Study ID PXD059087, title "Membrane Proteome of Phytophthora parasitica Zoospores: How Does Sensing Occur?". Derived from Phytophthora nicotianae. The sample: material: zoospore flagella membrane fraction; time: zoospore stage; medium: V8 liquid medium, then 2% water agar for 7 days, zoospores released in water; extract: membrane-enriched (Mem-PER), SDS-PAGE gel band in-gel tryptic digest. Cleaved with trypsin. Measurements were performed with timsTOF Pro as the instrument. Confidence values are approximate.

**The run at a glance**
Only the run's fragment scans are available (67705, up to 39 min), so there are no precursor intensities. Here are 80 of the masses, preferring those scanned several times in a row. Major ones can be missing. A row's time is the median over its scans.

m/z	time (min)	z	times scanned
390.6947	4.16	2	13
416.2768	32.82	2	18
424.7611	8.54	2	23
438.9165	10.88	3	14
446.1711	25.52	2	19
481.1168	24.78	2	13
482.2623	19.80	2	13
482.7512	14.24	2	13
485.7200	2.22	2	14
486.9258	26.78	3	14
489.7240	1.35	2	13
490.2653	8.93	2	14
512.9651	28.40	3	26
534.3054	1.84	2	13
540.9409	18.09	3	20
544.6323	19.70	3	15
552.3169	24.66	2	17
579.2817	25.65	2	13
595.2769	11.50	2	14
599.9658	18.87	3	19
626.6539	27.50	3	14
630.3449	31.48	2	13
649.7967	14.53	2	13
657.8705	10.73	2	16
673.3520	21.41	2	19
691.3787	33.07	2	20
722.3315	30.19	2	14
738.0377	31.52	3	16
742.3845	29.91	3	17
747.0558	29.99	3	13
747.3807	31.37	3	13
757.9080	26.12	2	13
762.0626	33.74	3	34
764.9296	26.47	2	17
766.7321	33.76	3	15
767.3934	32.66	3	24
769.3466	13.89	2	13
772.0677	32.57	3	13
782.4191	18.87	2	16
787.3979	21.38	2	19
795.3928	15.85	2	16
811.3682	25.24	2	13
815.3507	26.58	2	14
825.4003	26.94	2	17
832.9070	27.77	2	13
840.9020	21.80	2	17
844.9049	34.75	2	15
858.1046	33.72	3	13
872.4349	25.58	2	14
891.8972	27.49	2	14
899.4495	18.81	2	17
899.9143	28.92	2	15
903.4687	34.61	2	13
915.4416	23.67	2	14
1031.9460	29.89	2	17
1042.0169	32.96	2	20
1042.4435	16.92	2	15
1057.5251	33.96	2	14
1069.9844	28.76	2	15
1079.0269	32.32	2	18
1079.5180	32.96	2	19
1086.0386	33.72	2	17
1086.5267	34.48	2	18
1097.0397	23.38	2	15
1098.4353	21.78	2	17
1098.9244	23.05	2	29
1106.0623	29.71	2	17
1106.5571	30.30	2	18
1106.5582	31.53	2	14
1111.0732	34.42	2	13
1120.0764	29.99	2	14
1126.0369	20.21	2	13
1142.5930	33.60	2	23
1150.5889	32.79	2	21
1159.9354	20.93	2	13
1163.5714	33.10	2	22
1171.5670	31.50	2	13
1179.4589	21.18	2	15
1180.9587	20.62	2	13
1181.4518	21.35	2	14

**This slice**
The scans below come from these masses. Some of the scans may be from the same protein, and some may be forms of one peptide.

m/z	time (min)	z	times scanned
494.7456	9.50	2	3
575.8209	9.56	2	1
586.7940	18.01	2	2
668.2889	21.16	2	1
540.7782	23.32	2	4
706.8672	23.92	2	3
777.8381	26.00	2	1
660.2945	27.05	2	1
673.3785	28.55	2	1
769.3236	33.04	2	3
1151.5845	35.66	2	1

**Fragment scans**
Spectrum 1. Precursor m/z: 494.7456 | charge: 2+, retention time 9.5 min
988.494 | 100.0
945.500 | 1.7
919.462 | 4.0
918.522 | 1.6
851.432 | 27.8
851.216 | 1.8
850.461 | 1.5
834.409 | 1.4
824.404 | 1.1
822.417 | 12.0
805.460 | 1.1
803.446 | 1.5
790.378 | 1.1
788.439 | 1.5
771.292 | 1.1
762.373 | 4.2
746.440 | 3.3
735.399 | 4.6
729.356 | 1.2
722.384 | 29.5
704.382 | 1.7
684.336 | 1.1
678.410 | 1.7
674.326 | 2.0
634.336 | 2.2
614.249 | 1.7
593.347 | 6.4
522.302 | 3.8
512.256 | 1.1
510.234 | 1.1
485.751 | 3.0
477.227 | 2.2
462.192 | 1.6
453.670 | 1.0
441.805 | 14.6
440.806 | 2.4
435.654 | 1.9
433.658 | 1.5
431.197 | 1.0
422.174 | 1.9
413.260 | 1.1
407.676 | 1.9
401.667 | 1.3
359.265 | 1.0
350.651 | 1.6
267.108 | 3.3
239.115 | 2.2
Top hit: HEEAFLSR, probability 0.99
Source protein: Acid phosphatase (L915_11050, W2GNG9)
What each peak is:
ion	m/z
a2	239.12
b2	267.11
y4	522.30
y5	593.35
b5	614.25
y6-H2O	704.38
y6	722.38
y7-NH3	834.41
y7	851.43

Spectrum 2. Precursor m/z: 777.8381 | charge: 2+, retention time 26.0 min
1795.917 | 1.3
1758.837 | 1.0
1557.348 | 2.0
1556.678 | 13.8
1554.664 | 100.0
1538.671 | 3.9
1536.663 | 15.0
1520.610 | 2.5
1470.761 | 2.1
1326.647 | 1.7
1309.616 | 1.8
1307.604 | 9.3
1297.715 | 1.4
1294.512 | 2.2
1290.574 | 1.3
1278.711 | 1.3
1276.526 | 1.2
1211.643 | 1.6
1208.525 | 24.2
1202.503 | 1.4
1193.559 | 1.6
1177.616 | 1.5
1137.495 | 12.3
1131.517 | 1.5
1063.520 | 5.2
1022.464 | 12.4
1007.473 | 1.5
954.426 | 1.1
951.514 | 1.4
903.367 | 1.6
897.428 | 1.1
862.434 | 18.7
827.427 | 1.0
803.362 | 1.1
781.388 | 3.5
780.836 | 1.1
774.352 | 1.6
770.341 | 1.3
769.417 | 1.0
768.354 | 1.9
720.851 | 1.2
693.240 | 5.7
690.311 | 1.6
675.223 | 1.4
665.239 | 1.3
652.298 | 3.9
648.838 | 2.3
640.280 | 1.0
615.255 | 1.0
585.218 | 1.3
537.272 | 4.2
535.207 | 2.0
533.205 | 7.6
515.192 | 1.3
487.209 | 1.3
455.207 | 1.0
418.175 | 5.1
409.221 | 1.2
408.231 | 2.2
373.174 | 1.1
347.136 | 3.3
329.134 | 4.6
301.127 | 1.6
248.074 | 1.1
Top hit: C[Carbamidomethyl]SVADC[Carbamidomethyl]PLDEFNK, probability 0.99
Source protein: Acid phosphatase (L915_11050, W2GNG9)
What each peak is:
ion	m/z
b2	248.07
b3-H2O	329.13
b3	347.14
int. SVAD	373.17
y3	408.23
b4	418.18
b5-H2O	515.19
b5	533.21
y4	537.27
y5	652.30
a6	665.24
b6-H2O	675.22
b6	693.24
y7	862.43
b8	903.37
y8	1022.46
y9	1137.50
y10	1208.53
y11-NH3	1290.57
b11	1294.51
y11	1307.60
precursor	1554.66

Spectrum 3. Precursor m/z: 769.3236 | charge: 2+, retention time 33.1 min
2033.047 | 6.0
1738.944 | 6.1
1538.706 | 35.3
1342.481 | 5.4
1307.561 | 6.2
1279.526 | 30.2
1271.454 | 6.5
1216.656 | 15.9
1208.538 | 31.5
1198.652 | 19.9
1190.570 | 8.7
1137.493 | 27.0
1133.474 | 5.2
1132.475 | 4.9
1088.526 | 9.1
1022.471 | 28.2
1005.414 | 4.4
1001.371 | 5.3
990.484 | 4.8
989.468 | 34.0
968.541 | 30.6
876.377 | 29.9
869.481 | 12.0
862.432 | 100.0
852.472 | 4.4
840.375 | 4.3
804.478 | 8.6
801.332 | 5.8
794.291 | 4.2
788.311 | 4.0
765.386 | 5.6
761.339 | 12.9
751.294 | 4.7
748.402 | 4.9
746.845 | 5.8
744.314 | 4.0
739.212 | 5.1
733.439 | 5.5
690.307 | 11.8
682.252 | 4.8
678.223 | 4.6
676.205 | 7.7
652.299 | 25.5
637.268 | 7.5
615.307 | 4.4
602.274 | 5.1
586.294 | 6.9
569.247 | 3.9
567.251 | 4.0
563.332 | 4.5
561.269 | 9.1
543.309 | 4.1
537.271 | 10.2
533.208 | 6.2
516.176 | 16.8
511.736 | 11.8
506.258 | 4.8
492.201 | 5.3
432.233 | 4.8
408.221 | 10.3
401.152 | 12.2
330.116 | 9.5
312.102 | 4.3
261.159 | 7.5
Against scan 2, the neutral mass is about 17.03 Da lighter. Shared peaks include that scan's y3, y4, y5, y7, y8, y9 and y10. Moved by the same mass: that scan's b3 to 330.12, b4 to 401.15, b5 to 516.18, b6 to 676.21.
Top hit: C[Pyro-carbamidomethyl]SVADC[Carbamidomethyl]PLDEFNK, probability 0.70
Source protein: Acid phosphatase (L915_11050, W2GNG9), if the peptide is right
What each peak is:
ion	m/z
y2	261.16
b3-H2O	312.10
b3	330.12
b4	401.15
y3	408.22
y8++	511.74
b5	516.18
y4	537.27
y9++	569.25
y5	652.30
b6	676.21
y6	765.39
y7	862.43
b9	1001.37
y8	1022.47
y9	1137.49
y10	1208.54

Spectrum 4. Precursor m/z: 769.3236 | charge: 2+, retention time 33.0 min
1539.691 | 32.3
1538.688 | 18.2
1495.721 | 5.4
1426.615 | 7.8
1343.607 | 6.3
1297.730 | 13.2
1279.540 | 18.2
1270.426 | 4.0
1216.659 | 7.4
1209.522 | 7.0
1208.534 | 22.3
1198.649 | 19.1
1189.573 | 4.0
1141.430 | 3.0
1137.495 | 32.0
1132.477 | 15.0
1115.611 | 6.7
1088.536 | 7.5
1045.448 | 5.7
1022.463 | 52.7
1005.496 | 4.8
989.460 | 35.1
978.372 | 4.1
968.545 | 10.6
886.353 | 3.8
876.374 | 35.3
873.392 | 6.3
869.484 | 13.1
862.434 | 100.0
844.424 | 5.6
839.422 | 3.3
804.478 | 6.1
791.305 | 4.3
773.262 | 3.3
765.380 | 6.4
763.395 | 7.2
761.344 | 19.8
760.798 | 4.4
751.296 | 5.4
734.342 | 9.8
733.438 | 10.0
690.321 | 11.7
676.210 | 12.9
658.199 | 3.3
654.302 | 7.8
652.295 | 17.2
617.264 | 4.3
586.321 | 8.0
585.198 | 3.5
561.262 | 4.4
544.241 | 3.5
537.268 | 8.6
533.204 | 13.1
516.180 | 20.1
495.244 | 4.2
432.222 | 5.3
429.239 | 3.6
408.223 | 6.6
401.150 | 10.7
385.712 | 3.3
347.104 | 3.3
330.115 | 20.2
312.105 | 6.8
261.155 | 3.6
Relative to scan 2, the neutral mass is about 17.03 Da lighter. Shared peaks include that scan's y3, y4, y5, y7, y8, y9 and y10. Shifted by that mass: scan 2's b3 to 330.12, b4 to 401.15, b5 to 516.18, b6 to 676.21, b8 to 886.35.
Top hit: C[Pyro-carbamidomethyl]SVADC[Carbamidomethyl]PLDEFNK, probability 0.75
Source protein: Acid phosphatase (L915_11050, W2GNG9), if the peptide is right
What each peak is:
ion	m/z
y2	261.16
b3-H2O	312.11
b3	330.12
int. ADC[Carbamidomethyl]	347.10
b4	401.15
y3	408.22
b5	516.18
y4	537.27
y5	652.30
y11++	654.30
b6-H2O	658.20
b6	676.21
y6	765.38
b7	773.26
y7-H2O	844.42
y7	862.43
b8	886.35
y8	1022.46
y9	1137.50
y10	1208.53

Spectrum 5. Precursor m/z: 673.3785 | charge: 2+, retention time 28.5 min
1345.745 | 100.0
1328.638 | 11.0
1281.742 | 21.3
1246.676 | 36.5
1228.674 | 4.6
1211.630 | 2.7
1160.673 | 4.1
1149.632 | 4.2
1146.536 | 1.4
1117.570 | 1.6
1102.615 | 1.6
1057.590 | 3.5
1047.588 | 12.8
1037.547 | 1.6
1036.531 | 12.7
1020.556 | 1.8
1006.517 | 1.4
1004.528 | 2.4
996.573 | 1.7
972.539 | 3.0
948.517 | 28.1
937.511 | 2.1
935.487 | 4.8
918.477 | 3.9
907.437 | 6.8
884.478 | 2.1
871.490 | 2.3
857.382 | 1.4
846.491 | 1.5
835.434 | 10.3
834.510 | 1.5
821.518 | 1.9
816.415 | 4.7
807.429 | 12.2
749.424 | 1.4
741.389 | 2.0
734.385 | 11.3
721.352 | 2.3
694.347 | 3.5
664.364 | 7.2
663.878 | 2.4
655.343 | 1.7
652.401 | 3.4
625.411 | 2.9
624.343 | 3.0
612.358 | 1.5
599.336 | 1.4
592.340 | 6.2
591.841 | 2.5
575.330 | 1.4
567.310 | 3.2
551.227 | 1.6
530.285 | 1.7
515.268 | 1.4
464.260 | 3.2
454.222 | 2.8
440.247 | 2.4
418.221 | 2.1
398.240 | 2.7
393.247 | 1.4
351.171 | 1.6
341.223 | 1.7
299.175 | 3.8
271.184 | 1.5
Top hit: VPLTQLTEIGM[Oxidation]K, probability 0.99
Source protein: Acid phosphatase (L915_11050, W2GNG9)
What each peak is:
ion	m/z
y3	351.17
b4-H2O	393.25
y4	464.26
b6	652.40
precursor-H2O++	664.36
y6	694.35
y7	807.43
y8-CH4SO	871.49
y8-NH3	918.48
y8	935.49
y9-CH4SO	972.54
y9	1036.53
y10	1149.63
y11-H2O	1228.67
y11	1246.68
precursor	1345.75

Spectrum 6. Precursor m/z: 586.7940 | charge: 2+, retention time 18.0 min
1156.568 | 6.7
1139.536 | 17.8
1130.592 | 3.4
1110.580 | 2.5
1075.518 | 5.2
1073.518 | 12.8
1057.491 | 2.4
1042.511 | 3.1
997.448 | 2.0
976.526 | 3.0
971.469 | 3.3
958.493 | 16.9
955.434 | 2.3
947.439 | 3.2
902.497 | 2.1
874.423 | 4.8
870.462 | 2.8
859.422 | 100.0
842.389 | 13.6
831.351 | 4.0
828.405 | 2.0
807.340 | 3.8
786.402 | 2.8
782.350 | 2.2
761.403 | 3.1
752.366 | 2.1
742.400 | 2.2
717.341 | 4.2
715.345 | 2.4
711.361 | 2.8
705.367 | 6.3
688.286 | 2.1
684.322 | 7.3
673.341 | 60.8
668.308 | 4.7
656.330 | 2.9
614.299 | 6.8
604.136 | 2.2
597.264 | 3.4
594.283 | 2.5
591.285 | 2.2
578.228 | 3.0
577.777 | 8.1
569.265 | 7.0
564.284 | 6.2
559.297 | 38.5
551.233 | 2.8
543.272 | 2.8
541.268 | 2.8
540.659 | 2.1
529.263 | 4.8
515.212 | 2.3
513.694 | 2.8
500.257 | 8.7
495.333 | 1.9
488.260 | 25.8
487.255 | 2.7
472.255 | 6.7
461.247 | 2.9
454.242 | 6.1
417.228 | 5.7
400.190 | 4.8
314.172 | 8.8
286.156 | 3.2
Top hit: VDVWNAANQR, probability 0.99
Source protein: PDZ domain-containing protein (L917_08245, W2L8H7)
What each peak is:
ion	m/z
y2-NH3	286.16
b3	314.17
y3	417.23
a4	472.26
y4	488.26
b4	500.26
y5	559.30
b5-NH3	597.26
b5	614.30
b6-NH3	668.31
y6	673.34
y7-NH3	842.39
y7	859.42
y8	958.49
y9	1073.52

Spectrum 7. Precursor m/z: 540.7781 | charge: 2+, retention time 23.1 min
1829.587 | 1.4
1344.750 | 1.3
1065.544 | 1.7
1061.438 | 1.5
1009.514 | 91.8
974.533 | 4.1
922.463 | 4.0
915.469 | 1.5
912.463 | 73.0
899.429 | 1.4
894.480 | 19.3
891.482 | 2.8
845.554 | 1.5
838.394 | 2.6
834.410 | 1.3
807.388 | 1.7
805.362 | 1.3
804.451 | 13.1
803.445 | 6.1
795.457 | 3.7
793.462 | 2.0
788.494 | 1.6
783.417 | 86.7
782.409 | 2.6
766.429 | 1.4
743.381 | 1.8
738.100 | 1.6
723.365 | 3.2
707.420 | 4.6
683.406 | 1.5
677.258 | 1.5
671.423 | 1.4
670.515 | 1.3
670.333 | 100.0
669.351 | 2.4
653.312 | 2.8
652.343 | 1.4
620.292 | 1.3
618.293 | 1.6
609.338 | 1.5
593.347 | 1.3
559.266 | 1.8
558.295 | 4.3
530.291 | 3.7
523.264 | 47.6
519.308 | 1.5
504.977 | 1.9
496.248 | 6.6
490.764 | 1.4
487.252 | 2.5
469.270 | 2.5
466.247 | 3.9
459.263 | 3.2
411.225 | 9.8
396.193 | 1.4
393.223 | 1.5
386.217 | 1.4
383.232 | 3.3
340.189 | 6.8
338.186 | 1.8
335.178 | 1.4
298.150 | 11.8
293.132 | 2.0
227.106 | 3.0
Top hit: APELFGQYR, probability 0.99
Source protein: Acid phosphatase (L915_11050, W2GNG9)
What each peak is:
ion	m/z
y2	338.19
int. PEL	340.19
a4	383.23
b4	411.23
y3	466.25
y4	523.26
b5	558.30
y5-NH3	653.31
y5	670.33
b7	743.38
y6	783.42
y7	912.46
y8	1009.51

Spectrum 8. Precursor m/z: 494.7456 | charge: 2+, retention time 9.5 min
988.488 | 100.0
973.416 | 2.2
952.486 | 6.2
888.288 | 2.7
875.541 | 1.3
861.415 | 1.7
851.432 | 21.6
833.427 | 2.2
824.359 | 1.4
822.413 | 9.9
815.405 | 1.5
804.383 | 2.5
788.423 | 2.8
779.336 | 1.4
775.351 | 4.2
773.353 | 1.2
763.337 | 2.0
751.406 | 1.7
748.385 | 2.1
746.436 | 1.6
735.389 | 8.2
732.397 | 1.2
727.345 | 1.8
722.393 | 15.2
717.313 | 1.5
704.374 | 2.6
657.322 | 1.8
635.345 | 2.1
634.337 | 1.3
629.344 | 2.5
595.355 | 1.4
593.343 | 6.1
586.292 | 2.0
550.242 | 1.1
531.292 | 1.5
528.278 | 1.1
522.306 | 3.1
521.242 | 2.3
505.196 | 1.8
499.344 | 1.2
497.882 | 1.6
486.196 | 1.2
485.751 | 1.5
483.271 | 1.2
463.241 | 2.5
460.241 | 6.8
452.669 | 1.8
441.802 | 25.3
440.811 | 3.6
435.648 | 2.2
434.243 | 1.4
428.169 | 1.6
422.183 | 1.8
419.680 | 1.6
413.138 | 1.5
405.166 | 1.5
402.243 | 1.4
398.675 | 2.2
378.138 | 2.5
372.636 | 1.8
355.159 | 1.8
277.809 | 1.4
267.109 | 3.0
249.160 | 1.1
Same precursor as scan 1 and at about the same time. The peaks in common include scan 1's b2, y4, y5, y6 and y7.
Top hit: HEEAFLSR, probability 0.99
Source protein: Acid phosphatase (L915_11050, W2GNG9)
What each peak is:
ion	m/z
b2	267.11
b3-H2O	378.14
y4	522.31
y5	593.34
y6-H2O	704.37
y6	722.39
b6	727.35
y7-H2O	833.43
y7	851.43
precursor	988.49

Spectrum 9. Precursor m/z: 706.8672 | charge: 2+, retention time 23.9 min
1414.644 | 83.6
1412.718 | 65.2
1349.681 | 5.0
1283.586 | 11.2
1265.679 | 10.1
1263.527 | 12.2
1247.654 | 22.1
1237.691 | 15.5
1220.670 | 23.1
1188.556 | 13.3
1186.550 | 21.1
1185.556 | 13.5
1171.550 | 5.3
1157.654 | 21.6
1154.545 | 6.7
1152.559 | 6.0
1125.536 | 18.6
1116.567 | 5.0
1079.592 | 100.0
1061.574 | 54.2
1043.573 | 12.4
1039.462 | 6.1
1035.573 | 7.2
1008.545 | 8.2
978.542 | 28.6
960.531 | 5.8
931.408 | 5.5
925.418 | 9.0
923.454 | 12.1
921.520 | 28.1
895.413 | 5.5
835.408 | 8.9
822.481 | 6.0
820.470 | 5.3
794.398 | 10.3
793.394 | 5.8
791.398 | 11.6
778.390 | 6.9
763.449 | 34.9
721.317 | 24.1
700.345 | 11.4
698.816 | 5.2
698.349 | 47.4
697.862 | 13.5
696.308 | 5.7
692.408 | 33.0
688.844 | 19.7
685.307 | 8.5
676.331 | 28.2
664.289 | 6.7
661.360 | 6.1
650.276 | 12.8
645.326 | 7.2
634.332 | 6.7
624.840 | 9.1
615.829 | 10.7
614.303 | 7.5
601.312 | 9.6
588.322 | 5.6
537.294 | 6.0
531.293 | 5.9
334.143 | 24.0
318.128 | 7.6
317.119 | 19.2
Top hit: IITNHIAGTGTWE, probability 0.99
Source protein: Acid phosphatase (L915_11050, W2GNG9)
What each peak is:
ion	m/z
y2	334.14
b11-H2O++	531.29
y6	650.28
b6	692.41
precursor-H2O++	697.86
precursor-NH3++	698.35
y7	721.32
b7	763.45
b8	820.47
b9	921.52
b10-H2O	960.53
b10	978.54
b11-H2O	1061.57
b11	1079.59
y11	1186.55
b12-H2O	1247.65
b12	1265.68
precursor	1412.72

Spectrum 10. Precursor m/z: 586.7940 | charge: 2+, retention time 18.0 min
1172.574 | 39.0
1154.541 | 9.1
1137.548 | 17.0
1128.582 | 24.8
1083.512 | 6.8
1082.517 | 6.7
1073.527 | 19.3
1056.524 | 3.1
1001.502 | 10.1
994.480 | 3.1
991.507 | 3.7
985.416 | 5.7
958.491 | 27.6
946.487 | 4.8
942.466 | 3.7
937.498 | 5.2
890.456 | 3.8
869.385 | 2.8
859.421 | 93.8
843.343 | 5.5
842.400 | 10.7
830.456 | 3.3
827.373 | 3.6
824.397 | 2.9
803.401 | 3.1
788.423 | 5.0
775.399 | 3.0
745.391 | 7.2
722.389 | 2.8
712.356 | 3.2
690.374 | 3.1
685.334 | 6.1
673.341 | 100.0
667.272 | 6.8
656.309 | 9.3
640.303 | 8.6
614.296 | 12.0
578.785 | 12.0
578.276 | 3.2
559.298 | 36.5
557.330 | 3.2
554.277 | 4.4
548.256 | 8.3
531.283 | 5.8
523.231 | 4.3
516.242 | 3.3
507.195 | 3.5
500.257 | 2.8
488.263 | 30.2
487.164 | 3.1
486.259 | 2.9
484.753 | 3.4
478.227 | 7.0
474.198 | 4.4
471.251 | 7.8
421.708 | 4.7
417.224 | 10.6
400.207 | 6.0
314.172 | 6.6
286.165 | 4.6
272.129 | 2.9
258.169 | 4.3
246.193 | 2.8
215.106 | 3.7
Same precursor as scan 6 and at about the same time. Recurring here: that scan's b5, y3, y4, y5, y6, y7, y8 and y9.
Top hit: VDVWNAANQR, probability 0.99
Source protein: PDZ domain-containing protein (L917_08245, W2L8H7)
What each peak is:
ion	m/z
b2	215.11
b3	314.17
y3	417.22
y4	488.26
b4	500.26
y5	559.30
precursor-NH3++	578.28
b5	614.30
y6-NH3	656.31
y6	673.34
b6	685.33
y7-NH3	842.40
y7	859.42
y8	958.49
y9	1073.53

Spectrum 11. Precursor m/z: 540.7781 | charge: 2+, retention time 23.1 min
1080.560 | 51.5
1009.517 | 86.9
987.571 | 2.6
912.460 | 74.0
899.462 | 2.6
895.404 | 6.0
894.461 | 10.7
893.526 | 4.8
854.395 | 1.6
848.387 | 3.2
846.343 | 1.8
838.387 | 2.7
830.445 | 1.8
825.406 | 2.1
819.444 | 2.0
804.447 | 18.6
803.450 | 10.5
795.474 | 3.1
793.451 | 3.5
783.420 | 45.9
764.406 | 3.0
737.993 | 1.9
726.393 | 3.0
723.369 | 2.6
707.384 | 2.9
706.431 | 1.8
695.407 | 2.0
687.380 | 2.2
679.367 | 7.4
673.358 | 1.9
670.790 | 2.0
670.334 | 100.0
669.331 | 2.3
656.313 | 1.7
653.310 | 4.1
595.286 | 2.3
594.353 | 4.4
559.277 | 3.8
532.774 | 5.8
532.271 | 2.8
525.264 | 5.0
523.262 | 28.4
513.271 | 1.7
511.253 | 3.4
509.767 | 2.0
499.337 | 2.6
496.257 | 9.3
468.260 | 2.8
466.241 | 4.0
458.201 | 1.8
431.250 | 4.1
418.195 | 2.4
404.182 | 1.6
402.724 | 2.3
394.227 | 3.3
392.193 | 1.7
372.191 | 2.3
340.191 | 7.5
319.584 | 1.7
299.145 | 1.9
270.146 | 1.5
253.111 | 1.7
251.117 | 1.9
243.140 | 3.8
The same precursor as scan 7 and at about the same time. Shared peaks include scan 7's y3, y4, y5, y6, y7 and y8.
Top hit: APELFGQYR, probability 0.99
Source protein: Acid phosphatase (L915_11050, W2GNG9)
What each peak is:
ion	m/z
a3	270.15
int. PEL	340.19
y3	466.24
y8-H2O++	496.26
y4	523.26
precursor-NH3++	532.27
y5-NH3	653.31
y5	670.33
y6	783.42
y7-H2O	894.46
y7	912.46
y8	1009.52

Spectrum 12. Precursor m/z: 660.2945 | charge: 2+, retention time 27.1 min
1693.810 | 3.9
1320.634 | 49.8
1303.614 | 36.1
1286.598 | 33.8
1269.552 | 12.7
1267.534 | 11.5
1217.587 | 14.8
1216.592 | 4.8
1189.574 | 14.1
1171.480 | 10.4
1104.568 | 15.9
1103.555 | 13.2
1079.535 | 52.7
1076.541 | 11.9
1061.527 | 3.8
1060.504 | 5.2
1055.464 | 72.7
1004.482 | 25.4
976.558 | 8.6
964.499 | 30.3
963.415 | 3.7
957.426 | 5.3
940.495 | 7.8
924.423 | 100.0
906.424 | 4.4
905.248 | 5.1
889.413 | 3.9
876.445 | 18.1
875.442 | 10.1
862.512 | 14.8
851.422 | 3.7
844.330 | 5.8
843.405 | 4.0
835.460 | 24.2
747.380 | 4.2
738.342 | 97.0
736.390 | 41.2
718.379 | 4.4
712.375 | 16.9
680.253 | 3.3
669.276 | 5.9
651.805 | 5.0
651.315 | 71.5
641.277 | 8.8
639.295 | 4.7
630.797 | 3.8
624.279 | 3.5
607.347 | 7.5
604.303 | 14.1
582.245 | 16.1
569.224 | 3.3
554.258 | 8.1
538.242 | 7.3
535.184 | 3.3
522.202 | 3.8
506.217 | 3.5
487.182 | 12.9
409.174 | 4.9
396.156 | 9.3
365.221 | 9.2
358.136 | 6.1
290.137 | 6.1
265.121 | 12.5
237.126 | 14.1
Top hit: TYMWSPYTDR, probability 0.99
Source protein: Acid phosphatase (L915_11050, W2GNG9)
What each peak is:
ion	m/z
a2	237.13
b2	265.12
b3	396.16
y4	554.26
b4	582.25
a5	641.28
y5	651.32
b5	669.28
y6	738.34
y7-H2O	906.42
y7	924.42
y8	1055.46

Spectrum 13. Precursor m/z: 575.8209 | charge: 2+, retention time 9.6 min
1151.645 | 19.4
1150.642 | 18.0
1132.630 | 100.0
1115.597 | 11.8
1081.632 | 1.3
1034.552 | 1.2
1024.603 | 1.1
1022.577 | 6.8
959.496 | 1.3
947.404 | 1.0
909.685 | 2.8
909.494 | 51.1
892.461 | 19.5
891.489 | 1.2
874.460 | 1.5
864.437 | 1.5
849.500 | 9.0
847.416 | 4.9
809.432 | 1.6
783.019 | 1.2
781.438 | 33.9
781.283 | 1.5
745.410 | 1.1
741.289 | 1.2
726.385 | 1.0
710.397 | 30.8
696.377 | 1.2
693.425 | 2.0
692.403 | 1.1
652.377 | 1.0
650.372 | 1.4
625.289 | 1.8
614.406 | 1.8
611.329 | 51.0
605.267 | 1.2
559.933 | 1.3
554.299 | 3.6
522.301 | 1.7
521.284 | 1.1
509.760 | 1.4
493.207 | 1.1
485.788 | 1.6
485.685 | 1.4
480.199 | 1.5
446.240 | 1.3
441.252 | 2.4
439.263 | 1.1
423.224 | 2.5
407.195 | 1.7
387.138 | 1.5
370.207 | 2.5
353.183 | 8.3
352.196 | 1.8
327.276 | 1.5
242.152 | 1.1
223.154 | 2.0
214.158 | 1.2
Top hit: QLQAVGEHIR, probability 0.99
Source protein: Acid phosphatase (L915_11050, W2GNG9)
What each peak is:
ion	m/z
a2	214.16
b2	242.15
b3-H2O	352.20
b3-NH3	353.18
b3	370.21
b8-H2O++	423.22
b4	441.25
y8-H2O++	446.24
b5-H2O	522.30
y4	554.30
y5	611.33
y6	710.40
b7	726.39
y7	781.44
y8-H2O	891.49
y8-NH3	892.46
y8	909.49
b9-NH3	959.50
y9	1022.58
precursor	1150.64
precursor iso1	1151.65

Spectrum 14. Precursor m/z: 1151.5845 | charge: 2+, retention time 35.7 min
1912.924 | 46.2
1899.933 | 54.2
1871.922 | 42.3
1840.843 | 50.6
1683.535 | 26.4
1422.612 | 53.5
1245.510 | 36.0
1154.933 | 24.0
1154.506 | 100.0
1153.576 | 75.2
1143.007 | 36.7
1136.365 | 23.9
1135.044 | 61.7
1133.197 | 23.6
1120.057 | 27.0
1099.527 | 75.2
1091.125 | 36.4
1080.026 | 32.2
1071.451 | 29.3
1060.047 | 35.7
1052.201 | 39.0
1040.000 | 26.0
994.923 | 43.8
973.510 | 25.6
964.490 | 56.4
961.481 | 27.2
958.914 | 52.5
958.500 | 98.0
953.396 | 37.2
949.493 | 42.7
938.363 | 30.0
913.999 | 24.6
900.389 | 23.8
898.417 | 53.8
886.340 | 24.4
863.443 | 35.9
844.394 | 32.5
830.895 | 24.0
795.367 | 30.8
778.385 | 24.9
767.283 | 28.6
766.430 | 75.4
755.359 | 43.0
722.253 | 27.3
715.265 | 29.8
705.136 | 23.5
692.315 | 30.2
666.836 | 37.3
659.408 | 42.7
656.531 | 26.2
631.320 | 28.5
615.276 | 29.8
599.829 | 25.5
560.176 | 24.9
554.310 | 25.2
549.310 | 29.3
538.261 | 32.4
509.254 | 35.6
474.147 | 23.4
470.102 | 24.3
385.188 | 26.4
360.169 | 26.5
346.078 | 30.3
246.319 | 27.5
Top hit: unidentified

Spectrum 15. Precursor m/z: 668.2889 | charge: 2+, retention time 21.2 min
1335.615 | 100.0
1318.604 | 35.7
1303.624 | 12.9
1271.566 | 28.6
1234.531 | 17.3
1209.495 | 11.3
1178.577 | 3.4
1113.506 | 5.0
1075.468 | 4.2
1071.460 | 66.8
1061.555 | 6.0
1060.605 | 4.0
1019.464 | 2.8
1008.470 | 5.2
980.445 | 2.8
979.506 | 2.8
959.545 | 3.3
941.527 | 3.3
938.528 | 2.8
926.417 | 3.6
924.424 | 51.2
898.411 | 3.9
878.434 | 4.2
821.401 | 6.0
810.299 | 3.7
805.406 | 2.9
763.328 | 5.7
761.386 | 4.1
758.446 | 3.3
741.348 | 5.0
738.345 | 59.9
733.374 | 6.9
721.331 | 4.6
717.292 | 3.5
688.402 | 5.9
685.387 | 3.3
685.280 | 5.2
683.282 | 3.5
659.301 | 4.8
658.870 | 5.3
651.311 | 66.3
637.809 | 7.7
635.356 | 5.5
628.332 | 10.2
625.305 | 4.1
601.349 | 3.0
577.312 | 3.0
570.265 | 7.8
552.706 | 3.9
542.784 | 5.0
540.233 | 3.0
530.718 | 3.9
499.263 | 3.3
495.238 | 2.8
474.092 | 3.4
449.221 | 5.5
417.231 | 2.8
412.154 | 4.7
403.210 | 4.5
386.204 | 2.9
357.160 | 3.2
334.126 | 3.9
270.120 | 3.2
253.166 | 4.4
Against scan 12, this peptide measures about 15.99 Da heavier. Shared peaks include that scan's y5, y6 and y7. Shifted by that mass: scan 12's b3 to 412.15, y8 to 1071.46.
Top hit: TYM[Oxidation]WSPYTDR, probability 0.99
Source protein: Acid phosphatase (L915_11050, W2GNG9)
What each peak is:
ion	m/z
b3	412.15
y5	651.31
y6	738.35
y7	924.42
y8	1071.46
y9	1234.53

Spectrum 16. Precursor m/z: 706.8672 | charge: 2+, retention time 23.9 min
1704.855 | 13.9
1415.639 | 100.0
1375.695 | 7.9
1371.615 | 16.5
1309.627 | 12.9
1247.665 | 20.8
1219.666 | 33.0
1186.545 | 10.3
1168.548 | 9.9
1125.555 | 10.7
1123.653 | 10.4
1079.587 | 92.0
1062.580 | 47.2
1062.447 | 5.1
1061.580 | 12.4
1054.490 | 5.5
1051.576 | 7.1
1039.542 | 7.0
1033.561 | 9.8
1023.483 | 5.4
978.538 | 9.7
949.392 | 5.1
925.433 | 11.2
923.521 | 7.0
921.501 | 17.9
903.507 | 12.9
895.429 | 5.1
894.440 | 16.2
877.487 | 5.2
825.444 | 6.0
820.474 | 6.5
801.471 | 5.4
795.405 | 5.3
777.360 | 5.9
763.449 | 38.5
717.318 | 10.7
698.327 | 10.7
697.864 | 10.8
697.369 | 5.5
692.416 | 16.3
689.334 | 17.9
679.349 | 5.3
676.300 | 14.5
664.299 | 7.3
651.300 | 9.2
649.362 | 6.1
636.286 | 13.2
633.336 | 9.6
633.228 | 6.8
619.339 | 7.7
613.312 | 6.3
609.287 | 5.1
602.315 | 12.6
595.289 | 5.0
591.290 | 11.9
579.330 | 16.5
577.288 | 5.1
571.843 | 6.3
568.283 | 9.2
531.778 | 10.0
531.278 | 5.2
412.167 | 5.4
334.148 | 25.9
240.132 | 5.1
The same precursor as scan 9 and at about the same time. The peaks in common include scan 9's b6, b7, b8, b9, b10, b11 and y11.
Top hit: IITNHIAGTGTWE, probability 0.99
Source protein: Acid phosphatase (L915_11050, W2GNG9)
What each peak is:
ion	m/z
b11-NH3++	531.78
b5	579.33
b12++	633.34
b6	692.42
precursor-H2O++	697.86
b7	763.45
b8	820.47
b9-H2O	903.51
b9	921.50
b10	978.54
b11-H2O	1061.58
b11	1079.59
y11-H2O	1168.55
y11	1186.55
b12-H2O	1247.67

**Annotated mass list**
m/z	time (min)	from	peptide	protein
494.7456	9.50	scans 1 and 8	HEEAFLSR	Acid phosphatase (W2GNG9)
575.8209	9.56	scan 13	QLQAVGEHIR	Acid phosphatase (W2GNG9)
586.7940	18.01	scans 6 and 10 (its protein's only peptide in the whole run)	VDVWNAANQR	PDZ domain-containing protein (W2L8H7) (rests on one peptide)
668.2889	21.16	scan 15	TYM[Oxidation]WSPYTDR	Acid phosphatase (W2GNG9)
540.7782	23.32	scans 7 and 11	APELFGQYR	Acid phosphatase (W2GNG9)
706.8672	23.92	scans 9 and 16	IITNHIAGTGTWE	Acid phosphatase (W2GNG9)
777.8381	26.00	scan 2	C[Carbamidomethyl]SVADC[Carbamidomethyl]PLDEFNK	Acid phosphatase (W2GNG9)
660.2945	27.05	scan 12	TYMWSPYTDR	Acid phosphatase (W2GNG9)
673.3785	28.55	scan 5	VPLTQLTEIGM[Oxidation]K	Acid phosphatase (W2GNG9)
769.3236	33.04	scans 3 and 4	C[Pyro-carbamidomethyl]SVADC[Carbamidomethyl]PLDEFNK (uncertain)	Acid phosphatase (W2GNG9), if the peptide is right
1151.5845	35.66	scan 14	unknown	-

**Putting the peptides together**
- Scans 1, 2, 5, 7, 8, 9, 11, 12, 13, 15 and 16: 7 peptides of Acid phosphatase (L915_11050, W2GNG9). These scans cover residues 65-86, 96-103, 187-195, 373-382 and 390-415 of its 480 residues. Scans 3 and 4 may belong here too.